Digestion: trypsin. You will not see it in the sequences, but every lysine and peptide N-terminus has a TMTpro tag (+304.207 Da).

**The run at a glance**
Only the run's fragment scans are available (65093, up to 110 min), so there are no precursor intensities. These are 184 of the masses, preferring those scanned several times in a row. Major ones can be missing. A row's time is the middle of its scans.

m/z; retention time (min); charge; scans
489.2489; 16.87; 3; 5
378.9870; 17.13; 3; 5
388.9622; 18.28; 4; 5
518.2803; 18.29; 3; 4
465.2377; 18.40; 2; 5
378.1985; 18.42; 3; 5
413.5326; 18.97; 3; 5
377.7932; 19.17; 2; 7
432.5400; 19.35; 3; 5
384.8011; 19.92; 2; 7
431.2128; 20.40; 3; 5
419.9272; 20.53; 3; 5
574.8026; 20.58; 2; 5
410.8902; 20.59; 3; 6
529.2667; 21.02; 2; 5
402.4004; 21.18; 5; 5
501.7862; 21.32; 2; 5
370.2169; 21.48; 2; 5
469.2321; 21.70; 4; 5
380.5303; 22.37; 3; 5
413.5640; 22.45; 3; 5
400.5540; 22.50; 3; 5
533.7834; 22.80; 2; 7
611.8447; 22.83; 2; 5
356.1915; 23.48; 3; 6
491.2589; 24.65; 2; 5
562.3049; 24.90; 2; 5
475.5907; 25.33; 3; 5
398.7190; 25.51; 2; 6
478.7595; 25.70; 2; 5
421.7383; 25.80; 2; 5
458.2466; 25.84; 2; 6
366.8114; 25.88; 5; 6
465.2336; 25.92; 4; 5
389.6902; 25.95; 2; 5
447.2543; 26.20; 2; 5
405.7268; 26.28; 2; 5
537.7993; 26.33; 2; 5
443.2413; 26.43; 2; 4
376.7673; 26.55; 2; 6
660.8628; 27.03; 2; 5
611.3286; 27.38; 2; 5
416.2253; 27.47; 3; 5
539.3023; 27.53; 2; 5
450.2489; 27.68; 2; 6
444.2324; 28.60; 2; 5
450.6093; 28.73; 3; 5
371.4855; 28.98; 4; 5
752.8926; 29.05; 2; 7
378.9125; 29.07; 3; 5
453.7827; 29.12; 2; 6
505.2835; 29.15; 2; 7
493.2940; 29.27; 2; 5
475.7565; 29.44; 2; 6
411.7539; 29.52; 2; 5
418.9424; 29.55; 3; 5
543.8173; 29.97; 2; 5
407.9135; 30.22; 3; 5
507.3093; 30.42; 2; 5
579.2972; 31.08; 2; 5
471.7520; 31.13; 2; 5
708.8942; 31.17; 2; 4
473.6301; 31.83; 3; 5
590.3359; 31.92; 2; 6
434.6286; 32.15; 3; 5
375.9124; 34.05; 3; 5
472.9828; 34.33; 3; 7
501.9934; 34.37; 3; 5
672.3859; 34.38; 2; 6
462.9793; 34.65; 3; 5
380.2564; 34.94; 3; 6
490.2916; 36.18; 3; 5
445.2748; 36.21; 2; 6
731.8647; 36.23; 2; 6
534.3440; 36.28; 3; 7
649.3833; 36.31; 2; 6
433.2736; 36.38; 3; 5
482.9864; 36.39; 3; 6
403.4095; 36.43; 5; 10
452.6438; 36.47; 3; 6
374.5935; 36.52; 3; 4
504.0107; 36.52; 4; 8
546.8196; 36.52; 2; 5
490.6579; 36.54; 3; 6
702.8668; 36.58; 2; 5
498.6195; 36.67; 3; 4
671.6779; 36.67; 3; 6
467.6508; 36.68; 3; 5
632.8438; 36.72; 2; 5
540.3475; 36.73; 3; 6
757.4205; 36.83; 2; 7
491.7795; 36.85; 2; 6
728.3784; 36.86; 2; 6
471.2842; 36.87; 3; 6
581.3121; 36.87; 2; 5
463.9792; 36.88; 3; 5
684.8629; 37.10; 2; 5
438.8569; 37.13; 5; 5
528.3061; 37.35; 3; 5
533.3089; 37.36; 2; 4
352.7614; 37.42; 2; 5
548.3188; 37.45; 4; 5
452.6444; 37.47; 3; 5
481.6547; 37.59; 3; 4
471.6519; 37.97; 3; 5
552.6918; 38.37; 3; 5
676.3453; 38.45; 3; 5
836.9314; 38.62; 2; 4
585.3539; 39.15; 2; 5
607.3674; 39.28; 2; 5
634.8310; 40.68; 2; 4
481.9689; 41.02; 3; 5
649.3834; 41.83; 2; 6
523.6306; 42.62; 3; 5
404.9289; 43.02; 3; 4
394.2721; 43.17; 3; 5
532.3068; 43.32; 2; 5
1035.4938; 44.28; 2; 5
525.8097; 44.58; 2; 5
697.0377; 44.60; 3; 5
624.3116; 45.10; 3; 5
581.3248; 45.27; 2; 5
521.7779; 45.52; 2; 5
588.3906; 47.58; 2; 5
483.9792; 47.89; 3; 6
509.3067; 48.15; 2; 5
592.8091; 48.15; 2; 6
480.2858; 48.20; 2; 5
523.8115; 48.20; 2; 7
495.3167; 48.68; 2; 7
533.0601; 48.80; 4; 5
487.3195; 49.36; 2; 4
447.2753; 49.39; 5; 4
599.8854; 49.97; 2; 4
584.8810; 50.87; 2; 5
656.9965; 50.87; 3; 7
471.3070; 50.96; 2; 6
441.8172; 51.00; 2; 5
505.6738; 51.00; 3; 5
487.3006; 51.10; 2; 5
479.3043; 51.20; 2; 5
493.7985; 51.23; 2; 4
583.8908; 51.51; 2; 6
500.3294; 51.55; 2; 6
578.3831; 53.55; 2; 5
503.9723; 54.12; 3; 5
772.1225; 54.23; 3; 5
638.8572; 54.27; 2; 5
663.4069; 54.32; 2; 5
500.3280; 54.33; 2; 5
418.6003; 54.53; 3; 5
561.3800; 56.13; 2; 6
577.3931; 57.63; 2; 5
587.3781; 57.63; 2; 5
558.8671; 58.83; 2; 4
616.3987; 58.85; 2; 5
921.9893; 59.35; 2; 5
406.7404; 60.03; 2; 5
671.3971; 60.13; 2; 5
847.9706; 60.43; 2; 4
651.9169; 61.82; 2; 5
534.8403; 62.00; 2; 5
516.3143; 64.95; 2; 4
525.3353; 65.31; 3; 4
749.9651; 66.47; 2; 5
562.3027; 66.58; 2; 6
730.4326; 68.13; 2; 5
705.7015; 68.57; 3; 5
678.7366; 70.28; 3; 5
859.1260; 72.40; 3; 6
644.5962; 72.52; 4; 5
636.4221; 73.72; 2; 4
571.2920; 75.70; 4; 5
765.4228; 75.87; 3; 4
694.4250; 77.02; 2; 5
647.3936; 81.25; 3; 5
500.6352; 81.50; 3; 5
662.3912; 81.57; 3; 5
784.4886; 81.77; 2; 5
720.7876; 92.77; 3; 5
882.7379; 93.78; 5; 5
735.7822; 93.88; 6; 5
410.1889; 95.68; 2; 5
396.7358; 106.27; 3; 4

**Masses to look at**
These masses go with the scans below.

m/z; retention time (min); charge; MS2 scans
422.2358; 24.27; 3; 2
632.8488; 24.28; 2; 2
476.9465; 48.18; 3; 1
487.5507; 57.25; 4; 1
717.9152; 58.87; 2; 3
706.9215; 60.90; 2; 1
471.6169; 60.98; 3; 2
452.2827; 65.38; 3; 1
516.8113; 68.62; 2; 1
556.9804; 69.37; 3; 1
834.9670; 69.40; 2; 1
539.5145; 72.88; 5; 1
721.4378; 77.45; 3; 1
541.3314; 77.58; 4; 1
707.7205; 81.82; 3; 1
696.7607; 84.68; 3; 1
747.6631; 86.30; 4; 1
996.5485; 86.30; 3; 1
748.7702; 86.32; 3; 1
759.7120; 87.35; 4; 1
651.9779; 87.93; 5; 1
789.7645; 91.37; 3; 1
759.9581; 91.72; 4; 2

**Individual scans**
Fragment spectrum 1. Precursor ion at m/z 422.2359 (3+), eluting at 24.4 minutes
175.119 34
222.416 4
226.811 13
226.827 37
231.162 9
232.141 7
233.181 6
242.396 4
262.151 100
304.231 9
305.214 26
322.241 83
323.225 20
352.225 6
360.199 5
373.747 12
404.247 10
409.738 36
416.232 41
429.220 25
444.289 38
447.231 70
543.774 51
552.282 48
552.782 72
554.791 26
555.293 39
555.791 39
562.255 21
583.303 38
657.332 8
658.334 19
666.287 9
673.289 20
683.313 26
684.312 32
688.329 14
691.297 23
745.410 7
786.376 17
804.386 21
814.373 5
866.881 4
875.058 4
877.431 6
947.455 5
Assignment: RIEDSQGR
Estimated probability: 99%
Explained peaks:
  447.231 y4
  416.232 p-H2O³⁺
  409.738 b4²⁺
  175.119 y1
  305.214 whole tag
  429.220 y4-H2O
  691.297 y6
  804.386 y7
  562.255 y5
  673.289 y6-H2O
  786.376 y7-H2O
  231.162 b1²⁺
  232.141 y2
  352.225 b3²⁺
  360.199 y3

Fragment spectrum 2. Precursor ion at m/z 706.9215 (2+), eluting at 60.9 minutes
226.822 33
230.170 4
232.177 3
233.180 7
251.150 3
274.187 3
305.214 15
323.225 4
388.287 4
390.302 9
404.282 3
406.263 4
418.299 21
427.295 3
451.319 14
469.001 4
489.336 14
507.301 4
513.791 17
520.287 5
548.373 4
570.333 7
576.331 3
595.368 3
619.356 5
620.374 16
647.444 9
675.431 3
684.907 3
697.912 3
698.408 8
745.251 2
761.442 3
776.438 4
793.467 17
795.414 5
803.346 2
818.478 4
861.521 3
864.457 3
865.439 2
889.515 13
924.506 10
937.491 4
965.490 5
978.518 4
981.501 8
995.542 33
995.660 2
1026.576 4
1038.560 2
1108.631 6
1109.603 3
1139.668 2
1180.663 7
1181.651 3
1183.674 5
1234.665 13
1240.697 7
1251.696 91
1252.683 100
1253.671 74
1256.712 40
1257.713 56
Assignment: IAMPTAHLVR
Estimated probability: 99%
Explained peaks:
  995.542 y9
  418.299 b1
  513.791 b7²⁺
  793.467 y7
  620.374 b3
  305.214 whole tag
  489.336 b2
  889.515 b6
  924.506 y8
  390.302 a1
  698.408 p-NH3²⁺
  570.333 b8²⁺
  619.356 int PTAHLV
  520.287 int PTAHL
  818.478 b5
  776.438 y7-NH3
  507.301 y4-NH3
  978.518 y9-NH3
  1026.576 b7
  697.912 p-H2O²⁺
  274.187 y2
  595.368 y5
  861.521 a6
  1139.668 b8

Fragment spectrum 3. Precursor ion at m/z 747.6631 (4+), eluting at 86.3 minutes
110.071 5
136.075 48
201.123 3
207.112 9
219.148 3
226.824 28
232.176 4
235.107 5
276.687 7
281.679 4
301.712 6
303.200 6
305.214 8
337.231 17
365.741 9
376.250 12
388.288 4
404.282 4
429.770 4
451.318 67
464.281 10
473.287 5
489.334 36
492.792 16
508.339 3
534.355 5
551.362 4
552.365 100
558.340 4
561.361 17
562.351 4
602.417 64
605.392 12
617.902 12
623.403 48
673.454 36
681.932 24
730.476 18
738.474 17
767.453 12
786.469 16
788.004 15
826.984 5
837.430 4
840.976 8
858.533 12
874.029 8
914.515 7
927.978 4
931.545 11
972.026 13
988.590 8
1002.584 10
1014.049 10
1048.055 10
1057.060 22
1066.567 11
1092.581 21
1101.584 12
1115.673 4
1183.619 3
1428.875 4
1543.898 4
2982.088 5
Assignment: ALLAGQSGISLIDHFDTSAYATK
Estimated probability: 99%
Explained peaks:
  552.365 y2
  451.318 y1
  602.417 b3
  136.075 imm(Y)
  623.403 y3
  673.454 b4
  489.334 b2
  1057.060 b18-H2O²⁺
  1092.581 b19-H2O²⁺
  730.476 b5
  786.469 y4
  972.026 b16²⁺
  1101.584 b19²⁺
  605.392 y3-H2O
  858.533 b6
  376.250 b1
  1002.584 b8
  207.112 int AY-CO
  305.214 whole tag
  840.976 b14²⁺
  914.515 b15²⁺
  276.687 y2²⁺
  303.200 y3-H2O²⁺
  110.071 imm(H)
  235.107 int AY
  534.355 y2-H2O
  1115.673 b9
  927.978 y14-H2O²⁺
  1428.875 b12
  1543.898 b13
  201.123 int IS

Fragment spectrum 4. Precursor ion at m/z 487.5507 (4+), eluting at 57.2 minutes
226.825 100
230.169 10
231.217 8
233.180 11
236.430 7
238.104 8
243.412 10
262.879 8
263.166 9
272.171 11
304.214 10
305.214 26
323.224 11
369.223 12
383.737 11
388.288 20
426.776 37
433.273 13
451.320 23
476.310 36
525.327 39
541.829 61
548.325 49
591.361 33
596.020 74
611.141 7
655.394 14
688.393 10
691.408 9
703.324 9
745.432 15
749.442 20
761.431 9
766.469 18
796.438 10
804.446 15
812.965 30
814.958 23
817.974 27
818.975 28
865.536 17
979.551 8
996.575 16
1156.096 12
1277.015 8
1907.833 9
Assignment: KDVMVQIPRPR
Estimated probability: 99%
Explained peaks:
  541.829 b4²⁺
  548.325 y9²⁺
  525.327 y4
  426.776 b2²⁺
  476.310 b3²⁺
  591.361 b5²⁺
  305.214 whole tag
  749.442 y6-NH3
  766.469 y6
  865.536 y7
  996.575 y8
  655.394 b6²⁺
  433.273 y7²⁺
  383.737 y6²⁺
  272.171 y2
  263.166 y4²⁺
  979.551 y8-NH3

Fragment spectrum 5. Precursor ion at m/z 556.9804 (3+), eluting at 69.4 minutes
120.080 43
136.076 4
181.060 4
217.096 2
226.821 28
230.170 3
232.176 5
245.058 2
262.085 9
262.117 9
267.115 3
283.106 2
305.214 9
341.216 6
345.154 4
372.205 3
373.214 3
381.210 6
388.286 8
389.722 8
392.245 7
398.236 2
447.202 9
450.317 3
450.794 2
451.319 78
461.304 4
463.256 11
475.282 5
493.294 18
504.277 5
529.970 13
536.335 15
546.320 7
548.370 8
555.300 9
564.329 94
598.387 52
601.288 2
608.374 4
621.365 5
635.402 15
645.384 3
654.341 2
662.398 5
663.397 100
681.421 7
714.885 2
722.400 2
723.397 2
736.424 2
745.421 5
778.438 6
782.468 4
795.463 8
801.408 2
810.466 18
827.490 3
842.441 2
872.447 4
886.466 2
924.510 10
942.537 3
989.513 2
Assignment: STAVFNM[Oxidation]FK
Estimated probability: 99%
Explained peaks:
  663.397 b4
  564.329 b3
  451.319 y1
  598.387 y2
  120.080 imm(F)
  810.466 b5
  493.294 b2
  536.335 a3
  635.402 a4
  924.510 b6
  305.214 whole tag
  262.117 int FN
  262.085 int NM[Oxidation]
  795.463 y4-CH4SO
  681.421 y3-CH4SO
  392.245 b1
  546.320 b3-H2O
  341.216 y3-CH4SO²⁺
  475.282 b2-H2O
  745.421 y3
  782.468 a5
  373.214 y3²⁺
  942.537 y5-CH4SO
  645.384 b4-H2O
  989.513 y5-NH3
  842.441 y4-NH3

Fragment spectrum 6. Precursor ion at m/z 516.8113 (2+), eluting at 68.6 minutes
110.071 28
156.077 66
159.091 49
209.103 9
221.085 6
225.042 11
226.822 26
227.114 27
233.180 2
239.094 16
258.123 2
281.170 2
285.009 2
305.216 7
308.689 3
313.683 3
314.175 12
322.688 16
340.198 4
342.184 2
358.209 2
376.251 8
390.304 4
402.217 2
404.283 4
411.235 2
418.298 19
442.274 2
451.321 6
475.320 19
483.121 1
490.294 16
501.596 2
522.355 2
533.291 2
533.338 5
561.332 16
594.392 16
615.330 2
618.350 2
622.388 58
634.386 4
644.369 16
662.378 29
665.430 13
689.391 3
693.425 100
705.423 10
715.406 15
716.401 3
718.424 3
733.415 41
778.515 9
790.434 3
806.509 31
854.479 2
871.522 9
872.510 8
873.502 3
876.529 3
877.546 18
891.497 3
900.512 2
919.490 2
Assignment: LGFAIAH
Estimated probability: 99%
Explained peaks:
  693.425 b4
  156.077 y1
  622.388 b3
  806.509 b5
  110.071 imm(H)
  227.114 y2
  475.320 b2
  418.298 b1
  877.546 b6
  594.392 a3
  665.430 a4
  209.103 y2-H2O
  778.515 a5
  305.216 whole tag
  340.198 y3
  390.304 a1
  615.330 y6
  411.235 y4

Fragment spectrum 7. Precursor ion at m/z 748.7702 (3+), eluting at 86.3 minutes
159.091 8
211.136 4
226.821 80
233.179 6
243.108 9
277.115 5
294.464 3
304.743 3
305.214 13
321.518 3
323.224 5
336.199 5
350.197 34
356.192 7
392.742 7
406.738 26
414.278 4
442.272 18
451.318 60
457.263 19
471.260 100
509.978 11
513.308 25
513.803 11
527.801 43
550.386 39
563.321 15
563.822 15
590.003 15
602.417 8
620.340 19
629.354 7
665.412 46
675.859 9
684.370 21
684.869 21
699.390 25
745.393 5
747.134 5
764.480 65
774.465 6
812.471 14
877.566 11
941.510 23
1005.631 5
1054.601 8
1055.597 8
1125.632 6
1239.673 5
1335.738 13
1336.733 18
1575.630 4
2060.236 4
Assignment: HAWLELANQIVDVK
Estimated probability: 99%
Explained peaks:
  471.260 b5²⁺
  764.480 y4
  451.318 y1
  665.412 y3
  527.801 b6²⁺
  550.386 y2
  350.197 b3²⁺
  406.738 b4²⁺
  699.390 b3
  513.308 b2
  941.510 b5
  684.869 b9²⁺ M+1
  684.370 b9²⁺
  620.340 b8²⁺
  442.272 b1
  563.822 b7²⁺ M+1
  563.321 b7²⁺
  812.471 b4
  305.214 whole tag
  877.566 y5
  243.108 int NQ
  675.859 b9-NH3²⁺
  1055.597 b6 M+1
  1054.601 b6
  159.091 imm(W)
  356.192 int NQI
  1125.632 b7
  1239.673 b8
  1005.631 y6
  414.278 a1

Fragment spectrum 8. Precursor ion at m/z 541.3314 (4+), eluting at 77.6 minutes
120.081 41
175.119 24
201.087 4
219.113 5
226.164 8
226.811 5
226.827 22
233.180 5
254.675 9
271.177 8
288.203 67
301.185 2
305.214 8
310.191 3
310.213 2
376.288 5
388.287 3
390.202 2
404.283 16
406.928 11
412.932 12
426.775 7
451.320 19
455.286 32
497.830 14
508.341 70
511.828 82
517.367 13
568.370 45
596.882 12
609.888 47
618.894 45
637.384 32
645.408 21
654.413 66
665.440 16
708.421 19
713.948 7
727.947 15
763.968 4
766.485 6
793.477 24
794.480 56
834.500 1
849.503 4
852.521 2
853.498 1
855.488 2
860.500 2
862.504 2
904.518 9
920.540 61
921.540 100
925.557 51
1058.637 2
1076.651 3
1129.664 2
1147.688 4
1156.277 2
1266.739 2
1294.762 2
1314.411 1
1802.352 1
Assignment: DKGLLTAFAEGK
Estimated probability: 99%
Explained peaks:
  511.828 b4²⁺
  508.341 y2
  654.413 b7²⁺
  609.888 b6-H2O²⁺
  618.894 b6²⁺
  568.370 b5²⁺
  120.081 imm(F)
  455.286 b3²⁺
  637.384 y3
  645.408 b7-H2O²⁺
  451.320 y1
  708.421 y4
  727.947 b8²⁺
  254.675 y2²⁺
  305.214 whole tag
  226.164 y1²⁺
  426.775 b2²⁺
  219.113 int AF
  201.087 int AE
  310.191 y3-H2O²⁺
  855.488 y5

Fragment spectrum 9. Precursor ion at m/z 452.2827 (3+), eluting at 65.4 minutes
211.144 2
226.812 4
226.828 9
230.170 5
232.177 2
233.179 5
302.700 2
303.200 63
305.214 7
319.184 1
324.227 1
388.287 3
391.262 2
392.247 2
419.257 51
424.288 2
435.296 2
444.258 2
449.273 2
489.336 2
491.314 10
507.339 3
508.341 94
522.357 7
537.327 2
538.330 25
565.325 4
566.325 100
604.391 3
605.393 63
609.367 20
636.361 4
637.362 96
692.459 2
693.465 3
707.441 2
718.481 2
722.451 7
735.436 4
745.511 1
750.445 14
Assignment: NFALPGK
Estimated probability: 98%
Explained peaks:
  566.325 b2
  637.362 b3
  508.341 y2
  605.393 y3
  303.200 y3²⁺
  419.257 b1
  538.330 a2
  609.367 a3
  750.445 b4
  491.314 y2-NH3
  722.451 a4
  305.214 whole tag
  391.262 a1
  211.144 int LP
  718.481 y4

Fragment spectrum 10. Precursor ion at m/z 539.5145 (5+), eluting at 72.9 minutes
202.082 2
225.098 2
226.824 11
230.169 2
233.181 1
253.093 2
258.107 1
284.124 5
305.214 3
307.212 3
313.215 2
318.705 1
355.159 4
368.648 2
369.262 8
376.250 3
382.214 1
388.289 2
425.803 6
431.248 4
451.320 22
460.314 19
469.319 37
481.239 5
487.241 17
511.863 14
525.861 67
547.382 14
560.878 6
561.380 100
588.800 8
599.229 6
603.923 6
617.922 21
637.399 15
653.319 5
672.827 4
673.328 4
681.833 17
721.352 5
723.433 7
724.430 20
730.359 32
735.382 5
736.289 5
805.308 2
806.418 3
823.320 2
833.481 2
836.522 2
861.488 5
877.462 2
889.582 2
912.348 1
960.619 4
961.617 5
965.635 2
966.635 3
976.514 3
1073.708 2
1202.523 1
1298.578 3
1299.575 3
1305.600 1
Assignment: KISLALPGEAEDHSWK
Estimated probability: 99%
Explained peaks:
  561.380 b5²⁺
  525.861 b4²⁺
  469.319 b3²⁺
  730.359 y10²⁺
  451.320 y1
  617.922 b6²⁺
  724.430 y3
  460.314 b3-H2O²⁺
  487.241 y10³⁺
  681.833 y9²⁺
  637.399 y2
  588.800 y7²⁺
  369.262 b1²⁺
  425.803 b2²⁺
  599.229 int PGEAED
  653.319 y8²⁺
  721.352 y10-H2O²⁺
  861.488 y4
  284.124 int PGE
  673.328 y9-H2O²⁺ M+1
  672.827 y9-H2O²⁺
  355.159 int PGEA
  431.248 y4²⁺
  305.214 whole tag
  976.514 y5
  253.093 int DH
  225.098 int HS
  258.107 int GEA

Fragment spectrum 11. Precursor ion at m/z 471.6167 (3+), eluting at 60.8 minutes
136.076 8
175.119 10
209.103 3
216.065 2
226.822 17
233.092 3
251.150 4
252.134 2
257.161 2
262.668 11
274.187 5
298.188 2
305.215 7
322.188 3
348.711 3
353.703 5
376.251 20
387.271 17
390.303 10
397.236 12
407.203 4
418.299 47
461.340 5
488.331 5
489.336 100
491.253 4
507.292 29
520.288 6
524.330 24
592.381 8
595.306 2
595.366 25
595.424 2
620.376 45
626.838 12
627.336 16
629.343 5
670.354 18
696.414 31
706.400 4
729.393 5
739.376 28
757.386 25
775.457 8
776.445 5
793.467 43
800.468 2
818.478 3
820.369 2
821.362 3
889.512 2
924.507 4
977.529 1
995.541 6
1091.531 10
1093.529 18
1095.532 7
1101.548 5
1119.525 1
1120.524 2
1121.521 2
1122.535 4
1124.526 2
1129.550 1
The same neutral mass as scan 2, in a different charge state and at about the same time. Shared peaks include that scan's b3, b5, b6, y2, y5, y7, y8 and y9.
Assignment: IAMPTAHLVR
Estimated probability: 99%
Explained peaks:
  489.336 b2
  418.299 b1
  620.376 b3
  793.467 y7
  696.414 y6
  595.366 y5
  524.330 y4
  387.271 y3
  397.236 y7²⁺
  262.668 y4²⁺
  175.119 y1
  390.303 a1
  775.457 y7-H2O
  592.381 a3
  305.215 whole tag
  995.541 y9
  520.288 int PTAHL
  776.445 y7-NH3
  274.187 y2
  461.340 a2
  251.150 int HL
  407.203 int PTAH
  924.507 y8
  348.711 y6²⁺
  322.188 int AHL
  209.103 int AH
  818.478 b5
  257.161 y2-NH3
  800.468 b5-H2O
  298.188 y5²⁺
  889.512 b6
  977.529 y9-H2O

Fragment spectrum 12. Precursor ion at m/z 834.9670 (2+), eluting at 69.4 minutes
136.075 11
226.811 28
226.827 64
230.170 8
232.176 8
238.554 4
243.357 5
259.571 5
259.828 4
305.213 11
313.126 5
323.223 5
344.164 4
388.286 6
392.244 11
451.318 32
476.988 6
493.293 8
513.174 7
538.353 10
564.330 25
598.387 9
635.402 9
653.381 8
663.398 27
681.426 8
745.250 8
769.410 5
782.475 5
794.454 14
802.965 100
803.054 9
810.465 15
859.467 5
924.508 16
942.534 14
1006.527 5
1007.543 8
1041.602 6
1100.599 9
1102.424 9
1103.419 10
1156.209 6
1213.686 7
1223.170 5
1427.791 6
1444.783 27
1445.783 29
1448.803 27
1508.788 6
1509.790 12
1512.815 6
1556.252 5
Same neutral mass as scan 5, at another charge and at about the same time. Recurring here: scan 5's b1, b2, b3, b4, b5, b6, y1 and y2.
Assignment: STAVFNM[Oxidation]FK
Estimated probability: 99%
Explained peaks:
  802.965 p-CH4SO²⁺
  451.318 y1
  663.398 b4
  564.330 b3
  924.508 b6
  810.465 b5
  942.534 y5-CH4SO
  392.244 b1
  305.213 whole tag
  635.402 a4
  598.387 y2
  681.426 y3-CH4SO
  1007.543 b7-CH4SO
  493.293 b2
  1213.686 y8-CH4SO
  1041.602 y6-CH4SO
  1006.527 y5
  782.475 a5
  859.467 y4

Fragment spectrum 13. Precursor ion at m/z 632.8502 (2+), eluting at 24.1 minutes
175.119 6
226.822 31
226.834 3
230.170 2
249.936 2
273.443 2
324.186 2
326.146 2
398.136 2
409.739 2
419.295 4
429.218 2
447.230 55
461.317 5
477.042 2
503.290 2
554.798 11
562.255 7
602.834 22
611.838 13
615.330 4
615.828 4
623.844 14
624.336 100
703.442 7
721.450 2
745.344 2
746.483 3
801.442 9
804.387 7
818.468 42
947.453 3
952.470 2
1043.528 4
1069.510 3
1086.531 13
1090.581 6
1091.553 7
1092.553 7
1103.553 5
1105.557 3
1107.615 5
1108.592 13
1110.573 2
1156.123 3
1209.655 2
Same neutral mass as scan 1, at another charge and at about the same time. The peaks in common include scan 1's b4²⁺, y1, y4, y5 and y7.
Assignment: RIEDSQGR
Estimated probability: 90%
Explained peaks:
  624.336 p-NH3²⁺
  447.230 y4
  818.468 b4
  623.844 p-H2O²⁺
  801.442 b4-NH3
  804.387 y7
  562.255 y5
  703.442 b3
  1090.581 b7
  175.119 y1
  461.317 b1
  429.218 y4-H2O
  409.739 b4²⁺

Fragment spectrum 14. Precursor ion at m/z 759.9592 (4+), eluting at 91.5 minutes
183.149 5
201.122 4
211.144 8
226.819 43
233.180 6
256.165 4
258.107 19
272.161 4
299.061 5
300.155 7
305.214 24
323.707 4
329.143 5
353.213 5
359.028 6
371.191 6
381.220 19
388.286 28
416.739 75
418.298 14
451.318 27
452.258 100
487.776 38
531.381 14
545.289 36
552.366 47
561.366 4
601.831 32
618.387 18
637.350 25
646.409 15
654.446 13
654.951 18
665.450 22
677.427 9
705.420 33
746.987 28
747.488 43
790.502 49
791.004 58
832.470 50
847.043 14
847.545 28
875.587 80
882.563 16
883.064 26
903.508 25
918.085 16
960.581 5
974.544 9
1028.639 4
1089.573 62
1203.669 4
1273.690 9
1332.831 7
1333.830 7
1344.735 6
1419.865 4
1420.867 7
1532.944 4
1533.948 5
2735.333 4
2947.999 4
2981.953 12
Assignment: LLDN[Deamidated]AAADLAAISGQKPLITK
Estimated probability: 99%
Explained peaks:
  875.587 y5
  1089.573 b8
  791.004 y9²⁺ M+1
  832.470 b5
  790.502 y9²⁺
  552.366 y2
  747.488 y8²⁺ M+1
  705.420 int SGQK
  746.987 y8²⁺
  451.318 y1
  883.064 y11²⁺ M+1
  903.508 b6
  305.214 whole tag
  665.450 y3
  258.107 int N[Deamidated]AA
  618.387 int GQK
  654.951 y6²⁺ M+1
  918.085 y12²⁺
  882.563 y11²⁺
  646.409 b3
  531.381 b2
  418.298 b1
  847.043 y10²⁺
  654.446 y6²⁺
  974.544 b7
  1273.690 b10
  300.155 int ADL
  371.191 int AADL
  1344.735 b11
  329.143 int N[Deamidated]AAA
  256.165 int LAA
  272.161 int AIS

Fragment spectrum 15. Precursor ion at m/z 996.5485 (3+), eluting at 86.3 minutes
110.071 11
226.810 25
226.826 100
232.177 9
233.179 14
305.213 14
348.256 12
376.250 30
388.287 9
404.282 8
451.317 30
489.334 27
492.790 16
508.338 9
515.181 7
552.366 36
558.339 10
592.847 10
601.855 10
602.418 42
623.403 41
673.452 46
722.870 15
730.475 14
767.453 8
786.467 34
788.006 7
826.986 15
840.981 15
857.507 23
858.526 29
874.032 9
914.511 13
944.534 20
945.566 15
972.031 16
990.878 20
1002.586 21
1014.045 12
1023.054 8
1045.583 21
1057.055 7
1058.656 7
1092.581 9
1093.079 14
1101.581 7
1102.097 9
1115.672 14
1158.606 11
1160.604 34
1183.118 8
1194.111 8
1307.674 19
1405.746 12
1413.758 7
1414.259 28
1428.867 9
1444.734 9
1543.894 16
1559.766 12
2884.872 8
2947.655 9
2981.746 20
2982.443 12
Same neutral mass as scan 3, at another charge and at about the same time. Recurring here: that scan's b14²⁺, b15²⁺, b16²⁺, b19²⁺, y1, y2, y3 and y4.
Assignment: ALLAGQSGISLIDHFDTSAYATK
Estimated probability: 99%
Explained peaks:
  673.452 b4
  602.418 b3
  623.403 y3
  552.366 y2
  1160.604 y8
  786.467 y4
  376.250 b1
  451.317 y1
  858.526 b6
  489.334 b2
  857.507 y5
  1002.586 b8
  1045.583 y7
  990.878 p-NH3³⁺
  944.534 y6
  1307.674 y9
  1543.894 b13
  972.031 b16²⁺
  945.566 b7
  722.870 y10²⁺
  840.981 b14²⁺
  730.475 b5
  1093.079 b19-NH3²⁺
  305.213 whole tag
  1115.672 b9
  914.511 b15²⁺
  1559.766 y11
  348.256 a1
  1014.045 b17-NH3²⁺
  110.071 imm(H)
  1092.581 b19-H2O²⁺
  1428.867 b12
  1444.734 y10
  1183.118 b20²⁺
  1057.055 b18-H2O²⁺
  1101.581 b19²⁺

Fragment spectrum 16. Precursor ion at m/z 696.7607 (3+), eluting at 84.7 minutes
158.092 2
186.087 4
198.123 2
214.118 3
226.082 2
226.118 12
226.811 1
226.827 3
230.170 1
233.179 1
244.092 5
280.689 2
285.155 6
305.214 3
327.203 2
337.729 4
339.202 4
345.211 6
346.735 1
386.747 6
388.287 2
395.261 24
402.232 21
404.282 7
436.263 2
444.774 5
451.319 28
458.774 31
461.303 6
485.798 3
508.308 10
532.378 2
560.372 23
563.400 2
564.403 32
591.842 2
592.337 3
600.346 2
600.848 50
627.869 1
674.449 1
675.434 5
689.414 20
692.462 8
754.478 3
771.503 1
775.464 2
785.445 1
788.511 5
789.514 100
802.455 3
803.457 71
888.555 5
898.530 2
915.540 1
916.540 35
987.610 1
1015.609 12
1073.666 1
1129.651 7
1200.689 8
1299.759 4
Assignment: VGVENLVNAVPQLK
Estimated probability: 99%
Explained peaks:
  789.514 y4
  803.457 b5
  916.540 b6
  564.403 y2
  451.319 y1
  395.261 y4²⁺
  560.372 b3
  689.414 b4
  1015.609 b7
  226.118 int PQ
  1200.689 b9
  692.462 y3
  404.282 b1
  1129.651 b8
  461.303 b2
  285.155 int VNA
  386.747 y4-NH3²⁺
  244.092 int EN
  675.434 y3-NH3
  339.202 int PQL
  1299.759 b10
  186.087 int NA
  214.118 int VN
  305.214 whole tag
  198.123 int PQ-CO
  327.203 int NLV
  226.082 int EN-H2O
  158.092 int NA-CO
  532.378 a3
  898.530 b6-H2O
  775.464 a5
  346.735 y3²⁺
  785.445 b5-H2O
  771.503 y4-H2O
  1073.666 y7
  674.449 y3-H2O
  987.610 a7

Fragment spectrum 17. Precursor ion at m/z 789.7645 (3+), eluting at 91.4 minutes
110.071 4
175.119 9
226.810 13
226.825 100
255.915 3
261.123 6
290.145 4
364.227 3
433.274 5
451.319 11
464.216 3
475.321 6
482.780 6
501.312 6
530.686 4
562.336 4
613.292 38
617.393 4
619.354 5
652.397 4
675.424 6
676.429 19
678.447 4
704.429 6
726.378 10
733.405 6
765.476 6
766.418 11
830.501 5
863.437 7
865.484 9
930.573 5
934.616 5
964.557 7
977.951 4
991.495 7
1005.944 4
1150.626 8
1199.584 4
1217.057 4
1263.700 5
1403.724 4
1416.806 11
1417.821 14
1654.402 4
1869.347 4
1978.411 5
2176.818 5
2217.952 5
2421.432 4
Assignment: QWFVVGELLQHLPPEDR
Estimated probability: 99%
Explained peaks:
  613.292 y5
  766.418 b3
  726.378 y6
  865.484 b4
  175.119 y1
  1150.626 b7
  991.495 y8
  863.437 y7
  964.557 b5
  1263.700 b8
  619.354 b2
  433.274 b1
  290.145 y2
  1403.724 y12
  110.071 imm(H)

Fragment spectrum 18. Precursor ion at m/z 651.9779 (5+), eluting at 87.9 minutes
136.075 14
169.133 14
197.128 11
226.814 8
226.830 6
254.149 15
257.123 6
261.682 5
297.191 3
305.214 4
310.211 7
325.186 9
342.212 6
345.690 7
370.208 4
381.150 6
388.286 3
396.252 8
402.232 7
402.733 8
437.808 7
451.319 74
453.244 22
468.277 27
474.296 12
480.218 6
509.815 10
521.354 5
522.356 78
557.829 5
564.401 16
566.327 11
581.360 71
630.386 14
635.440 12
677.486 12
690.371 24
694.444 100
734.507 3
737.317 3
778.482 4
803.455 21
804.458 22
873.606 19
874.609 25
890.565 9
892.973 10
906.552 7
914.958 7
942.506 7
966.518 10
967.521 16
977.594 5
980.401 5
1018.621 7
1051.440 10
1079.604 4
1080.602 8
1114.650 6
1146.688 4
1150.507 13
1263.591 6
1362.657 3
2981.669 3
Assignment: YLIPVGAQLLVADQQEVHAGDVIAK
Estimated probability: 99%
Explained peaks:
  694.444 b3
  522.356 y2
  451.319 y1
  581.360 b2
  468.277 b1
  453.244 int PVGAQ
  254.149 int PVG
  169.133 int PV-CO
  136.075 imm(Y)
  635.440 y3
  197.128 int PV
  566.327 int PVGAQL
  892.973 y14²⁺
  325.186 int PVGA
  890.565 b5
  906.552 y6
  942.506 y15²⁺
  310.211 int IPV
  1018.621 b7
  257.123 int QQ
  1114.650 y8
  381.150 int HAGD
  977.594 y7
  261.682 y2²⁺
  557.829 y8²⁺
  305.214 whole tag
  370.208 int GAQL
  1146.688 b8
  734.507 y4
Probably mixed in: GAEQIYIPVLIK, 3+, precursor 651.41. Ions: y2 564.401, y3 677.486, b4 690.371, b5 803.455, y5 873.606, b6 966.518, b7 1079.604

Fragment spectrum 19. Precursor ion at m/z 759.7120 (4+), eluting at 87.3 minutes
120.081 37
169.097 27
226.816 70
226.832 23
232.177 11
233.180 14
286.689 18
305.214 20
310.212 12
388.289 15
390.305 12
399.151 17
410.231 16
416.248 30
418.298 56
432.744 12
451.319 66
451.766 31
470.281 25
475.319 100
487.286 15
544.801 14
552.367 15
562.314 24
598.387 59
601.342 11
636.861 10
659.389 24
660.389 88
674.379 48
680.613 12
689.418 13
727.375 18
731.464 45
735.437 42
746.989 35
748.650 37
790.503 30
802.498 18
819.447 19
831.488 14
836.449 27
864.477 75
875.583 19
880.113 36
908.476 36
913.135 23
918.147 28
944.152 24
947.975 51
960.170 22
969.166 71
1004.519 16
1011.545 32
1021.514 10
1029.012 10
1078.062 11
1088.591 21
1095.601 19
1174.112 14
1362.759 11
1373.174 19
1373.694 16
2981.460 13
Compared with scan 14, this peptide measures about 0.99 Da lighter. The peaks in common include scan 14's b1, y1, y2, y5, y8²⁺ and y9²⁺. Moved by the same mass: scan 14's b5 to 831.488, b8 to 1088.591.
Assignment: LLDNAAADLAAISGQKPLITK
Estimated probability: 90%
Explained peaks:
  451.319 y1
  418.298 b1
  746.989 y8²⁺
  790.503 y9²⁺
  1088.591 b8
  305.214 whole tag
  875.583 y5
  552.367 y2
  831.488 b5
  390.305 a1

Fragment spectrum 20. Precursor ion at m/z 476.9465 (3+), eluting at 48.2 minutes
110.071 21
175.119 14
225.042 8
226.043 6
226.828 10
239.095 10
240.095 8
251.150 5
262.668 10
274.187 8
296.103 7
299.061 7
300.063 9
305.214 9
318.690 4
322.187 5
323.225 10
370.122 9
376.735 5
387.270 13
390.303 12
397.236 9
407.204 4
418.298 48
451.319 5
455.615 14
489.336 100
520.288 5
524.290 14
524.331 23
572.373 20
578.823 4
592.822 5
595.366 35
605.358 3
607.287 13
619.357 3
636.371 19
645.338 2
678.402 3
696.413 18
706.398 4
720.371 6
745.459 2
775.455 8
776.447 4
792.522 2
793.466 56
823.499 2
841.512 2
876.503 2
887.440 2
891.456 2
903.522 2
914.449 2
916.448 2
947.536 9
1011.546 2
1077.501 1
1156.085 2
Compared with scan 2, this peptide measures about 15.99 Da heavier. Recurring here: that scan's b1, b2, y2, y5 and y7. Shifted by that mass: scan 2's b3 to 636.371, y9 to 1011.546.
Assignment: IAM[Oxidation]PTAHLVR
Estimated probability: 99%
Explained peaks:
  489.336 b2
  793.466 y7
  418.298 b1
  595.366 y5
  524.331 y4
  110.071 imm(H)
  572.373 b3-CH4SO
  636.371 b3
  696.413 y6
  175.119 y1
  455.615 p-CH4SO³⁺
  387.270 y3
  390.303 a1
  262.668 y4²⁺
  397.236 y7²⁺
  305.214 whole tag
  947.536 y9-CH4SO
  274.187 y2
  775.455 y7-H2O
  322.187 int AHL
  251.150 int HL
  520.288 int PTAHL
  407.204 int PTAH
  776.447 y7-NH3
  619.357 int PTAHLV
  678.402 y6-H2O
  1011.546 y9
  876.503 y8-CH4SO
  841.512 b6-CH4SO

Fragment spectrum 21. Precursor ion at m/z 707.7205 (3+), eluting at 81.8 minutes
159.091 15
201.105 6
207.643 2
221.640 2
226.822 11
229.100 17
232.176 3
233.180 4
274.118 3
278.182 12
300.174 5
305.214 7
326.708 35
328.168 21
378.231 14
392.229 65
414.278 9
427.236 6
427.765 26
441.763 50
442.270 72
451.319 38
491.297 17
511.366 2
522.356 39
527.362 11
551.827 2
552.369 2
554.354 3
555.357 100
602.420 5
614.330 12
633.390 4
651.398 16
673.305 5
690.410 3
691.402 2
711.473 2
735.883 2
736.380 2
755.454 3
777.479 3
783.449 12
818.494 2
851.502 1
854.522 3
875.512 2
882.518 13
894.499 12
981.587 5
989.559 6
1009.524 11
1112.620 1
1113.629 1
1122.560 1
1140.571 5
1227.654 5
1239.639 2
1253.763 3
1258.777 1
Assignment: HIPMVVMDWGEAK
Estimated probability: 99%
Explained peaks:
  555.357 b2
  442.270 b1
  392.229 b4²⁺
  441.763 b5²⁺
  522.356 y2
  451.319 y1
  326.708 b3²⁺
  328.168 int PMV
  491.297 b6²⁺
  229.100 int PM
  651.398 y3
  159.091 imm(W)
  882.518 b5
  783.449 b4
  614.330 b8²⁺
  894.499 y5
  278.182 b2²⁺
  1009.524 y6
  527.362 a2
  414.278 a1
  305.214 whole tag
  427.236 int PMVV
  201.105 int PM-CO
  673.305 int PMVVMD
  1227.654 b8
  981.587 b6
  1140.571 y7
  633.390 y3-H2O
  690.410 y4-H2O
  854.522 a5
  755.454 a4
  736.380 b10²⁺ M+1
  221.640 b1²⁺
  1239.639 y8
  735.883 b10²⁺
  1122.560 y7-H2O
  1113.629 b7 M+1
  1112.620 b7

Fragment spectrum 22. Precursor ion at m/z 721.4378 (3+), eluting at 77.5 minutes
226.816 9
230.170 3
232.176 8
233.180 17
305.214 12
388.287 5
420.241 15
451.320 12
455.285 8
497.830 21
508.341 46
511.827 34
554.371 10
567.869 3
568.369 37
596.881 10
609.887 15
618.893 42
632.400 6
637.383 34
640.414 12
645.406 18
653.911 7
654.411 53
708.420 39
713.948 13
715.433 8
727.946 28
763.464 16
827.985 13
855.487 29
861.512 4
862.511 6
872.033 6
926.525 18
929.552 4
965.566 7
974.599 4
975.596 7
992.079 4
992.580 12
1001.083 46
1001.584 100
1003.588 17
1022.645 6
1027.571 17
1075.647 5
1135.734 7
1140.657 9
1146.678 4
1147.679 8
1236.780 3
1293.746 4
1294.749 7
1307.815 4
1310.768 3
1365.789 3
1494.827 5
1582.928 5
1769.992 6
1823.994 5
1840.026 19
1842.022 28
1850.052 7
Same neutral mass as scan 8, at another charge and at about the same time. The peaks in common include that scan's b6²⁺, b7²⁺, b8²⁺, y1, y2, y3, y4 and y5.
Assignment: DKGLLTAFAEGK
Estimated probability: 99%
Explained peaks:
  654.411 b7²⁺
  508.341 y2
  618.893 b6²⁺
  708.420 y4
  568.369 b5²⁺
  637.383 y3
  511.827 b4²⁺
  855.487 y5
  727.946 b8²⁺
  926.525 y6
  645.406 b7-H2O²⁺
  1027.571 y7
  763.464 b9²⁺
  420.241 b1
  609.887 b6-H2O²⁺
  827.985 b10²⁺
  305.214 whole tag
  451.320 y1
  1140.657 y8
  455.285 b3²⁺
  715.433 p-H2O³⁺
  1135.734 b5
  1022.645 b4
  872.033 y11²⁺
  1307.815 b7
  1293.746 y10-NH3
  1310.768 y10
  1236.780 b6

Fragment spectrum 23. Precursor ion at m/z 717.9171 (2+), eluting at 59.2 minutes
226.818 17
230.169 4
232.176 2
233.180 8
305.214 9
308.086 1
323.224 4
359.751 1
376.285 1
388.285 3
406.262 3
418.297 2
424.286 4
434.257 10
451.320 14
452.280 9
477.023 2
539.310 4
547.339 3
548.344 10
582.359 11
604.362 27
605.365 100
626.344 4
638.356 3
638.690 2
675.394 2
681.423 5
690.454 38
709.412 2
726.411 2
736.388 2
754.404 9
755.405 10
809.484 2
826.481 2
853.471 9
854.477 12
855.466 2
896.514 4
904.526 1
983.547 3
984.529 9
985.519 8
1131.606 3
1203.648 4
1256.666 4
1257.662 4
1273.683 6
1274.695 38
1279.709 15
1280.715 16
Assignment: FSSQVMK
Estimated probability: 99%
Explained peaks:
  451.320 y1
  582.359 y2
  754.404 b4
  853.471 b5
  452.280 b1
  305.214 whole tag
  681.423 y3
  424.286 a1
  539.310 b2
  626.344 b3
  896.514 y5
  983.547 y6
  809.484 y4
  736.388 b4-H2O
  726.411 a4

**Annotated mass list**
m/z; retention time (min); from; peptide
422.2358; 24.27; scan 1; RIEDSQGR
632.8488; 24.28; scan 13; RIEDSQGR
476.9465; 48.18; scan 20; IAM[Oxidation]PTAHLVR
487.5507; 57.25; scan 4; KDVMVQIPRPR
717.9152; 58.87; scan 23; FSSQVMK
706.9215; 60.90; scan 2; IAMPTAHLVR
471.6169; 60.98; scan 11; IAMPTAHLVR
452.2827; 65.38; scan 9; NFALPGK
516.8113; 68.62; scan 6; LGFAIAH
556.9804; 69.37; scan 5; STAVFNM[Oxidation]FK
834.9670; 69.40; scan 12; STAVFNM[Oxidation]FK
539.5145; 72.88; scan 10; KISLALPGEAEDHSWK
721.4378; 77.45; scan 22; DKGLLTAFAEGK
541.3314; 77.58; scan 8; DKGLLTAFAEGK
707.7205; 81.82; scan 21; HIPMVVMDWGEAK
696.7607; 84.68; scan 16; VGVENLVNAVPQLK
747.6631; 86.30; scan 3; ALLAGQSGISLIDHFDTSAYATK
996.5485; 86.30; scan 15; ALLAGQSGISLIDHFDTSAYATK
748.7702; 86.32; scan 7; HAWLELANQIVDVK
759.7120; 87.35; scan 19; LLDNAAADLAAISGQKPLITK
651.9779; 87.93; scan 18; YLIPVGAQLLVADQQEVHAGDVIAK
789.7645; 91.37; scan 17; QWFVVGELLQHLPPEDR
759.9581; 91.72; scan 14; LLDN[Deamidated]AAADLAAISGQKPLITK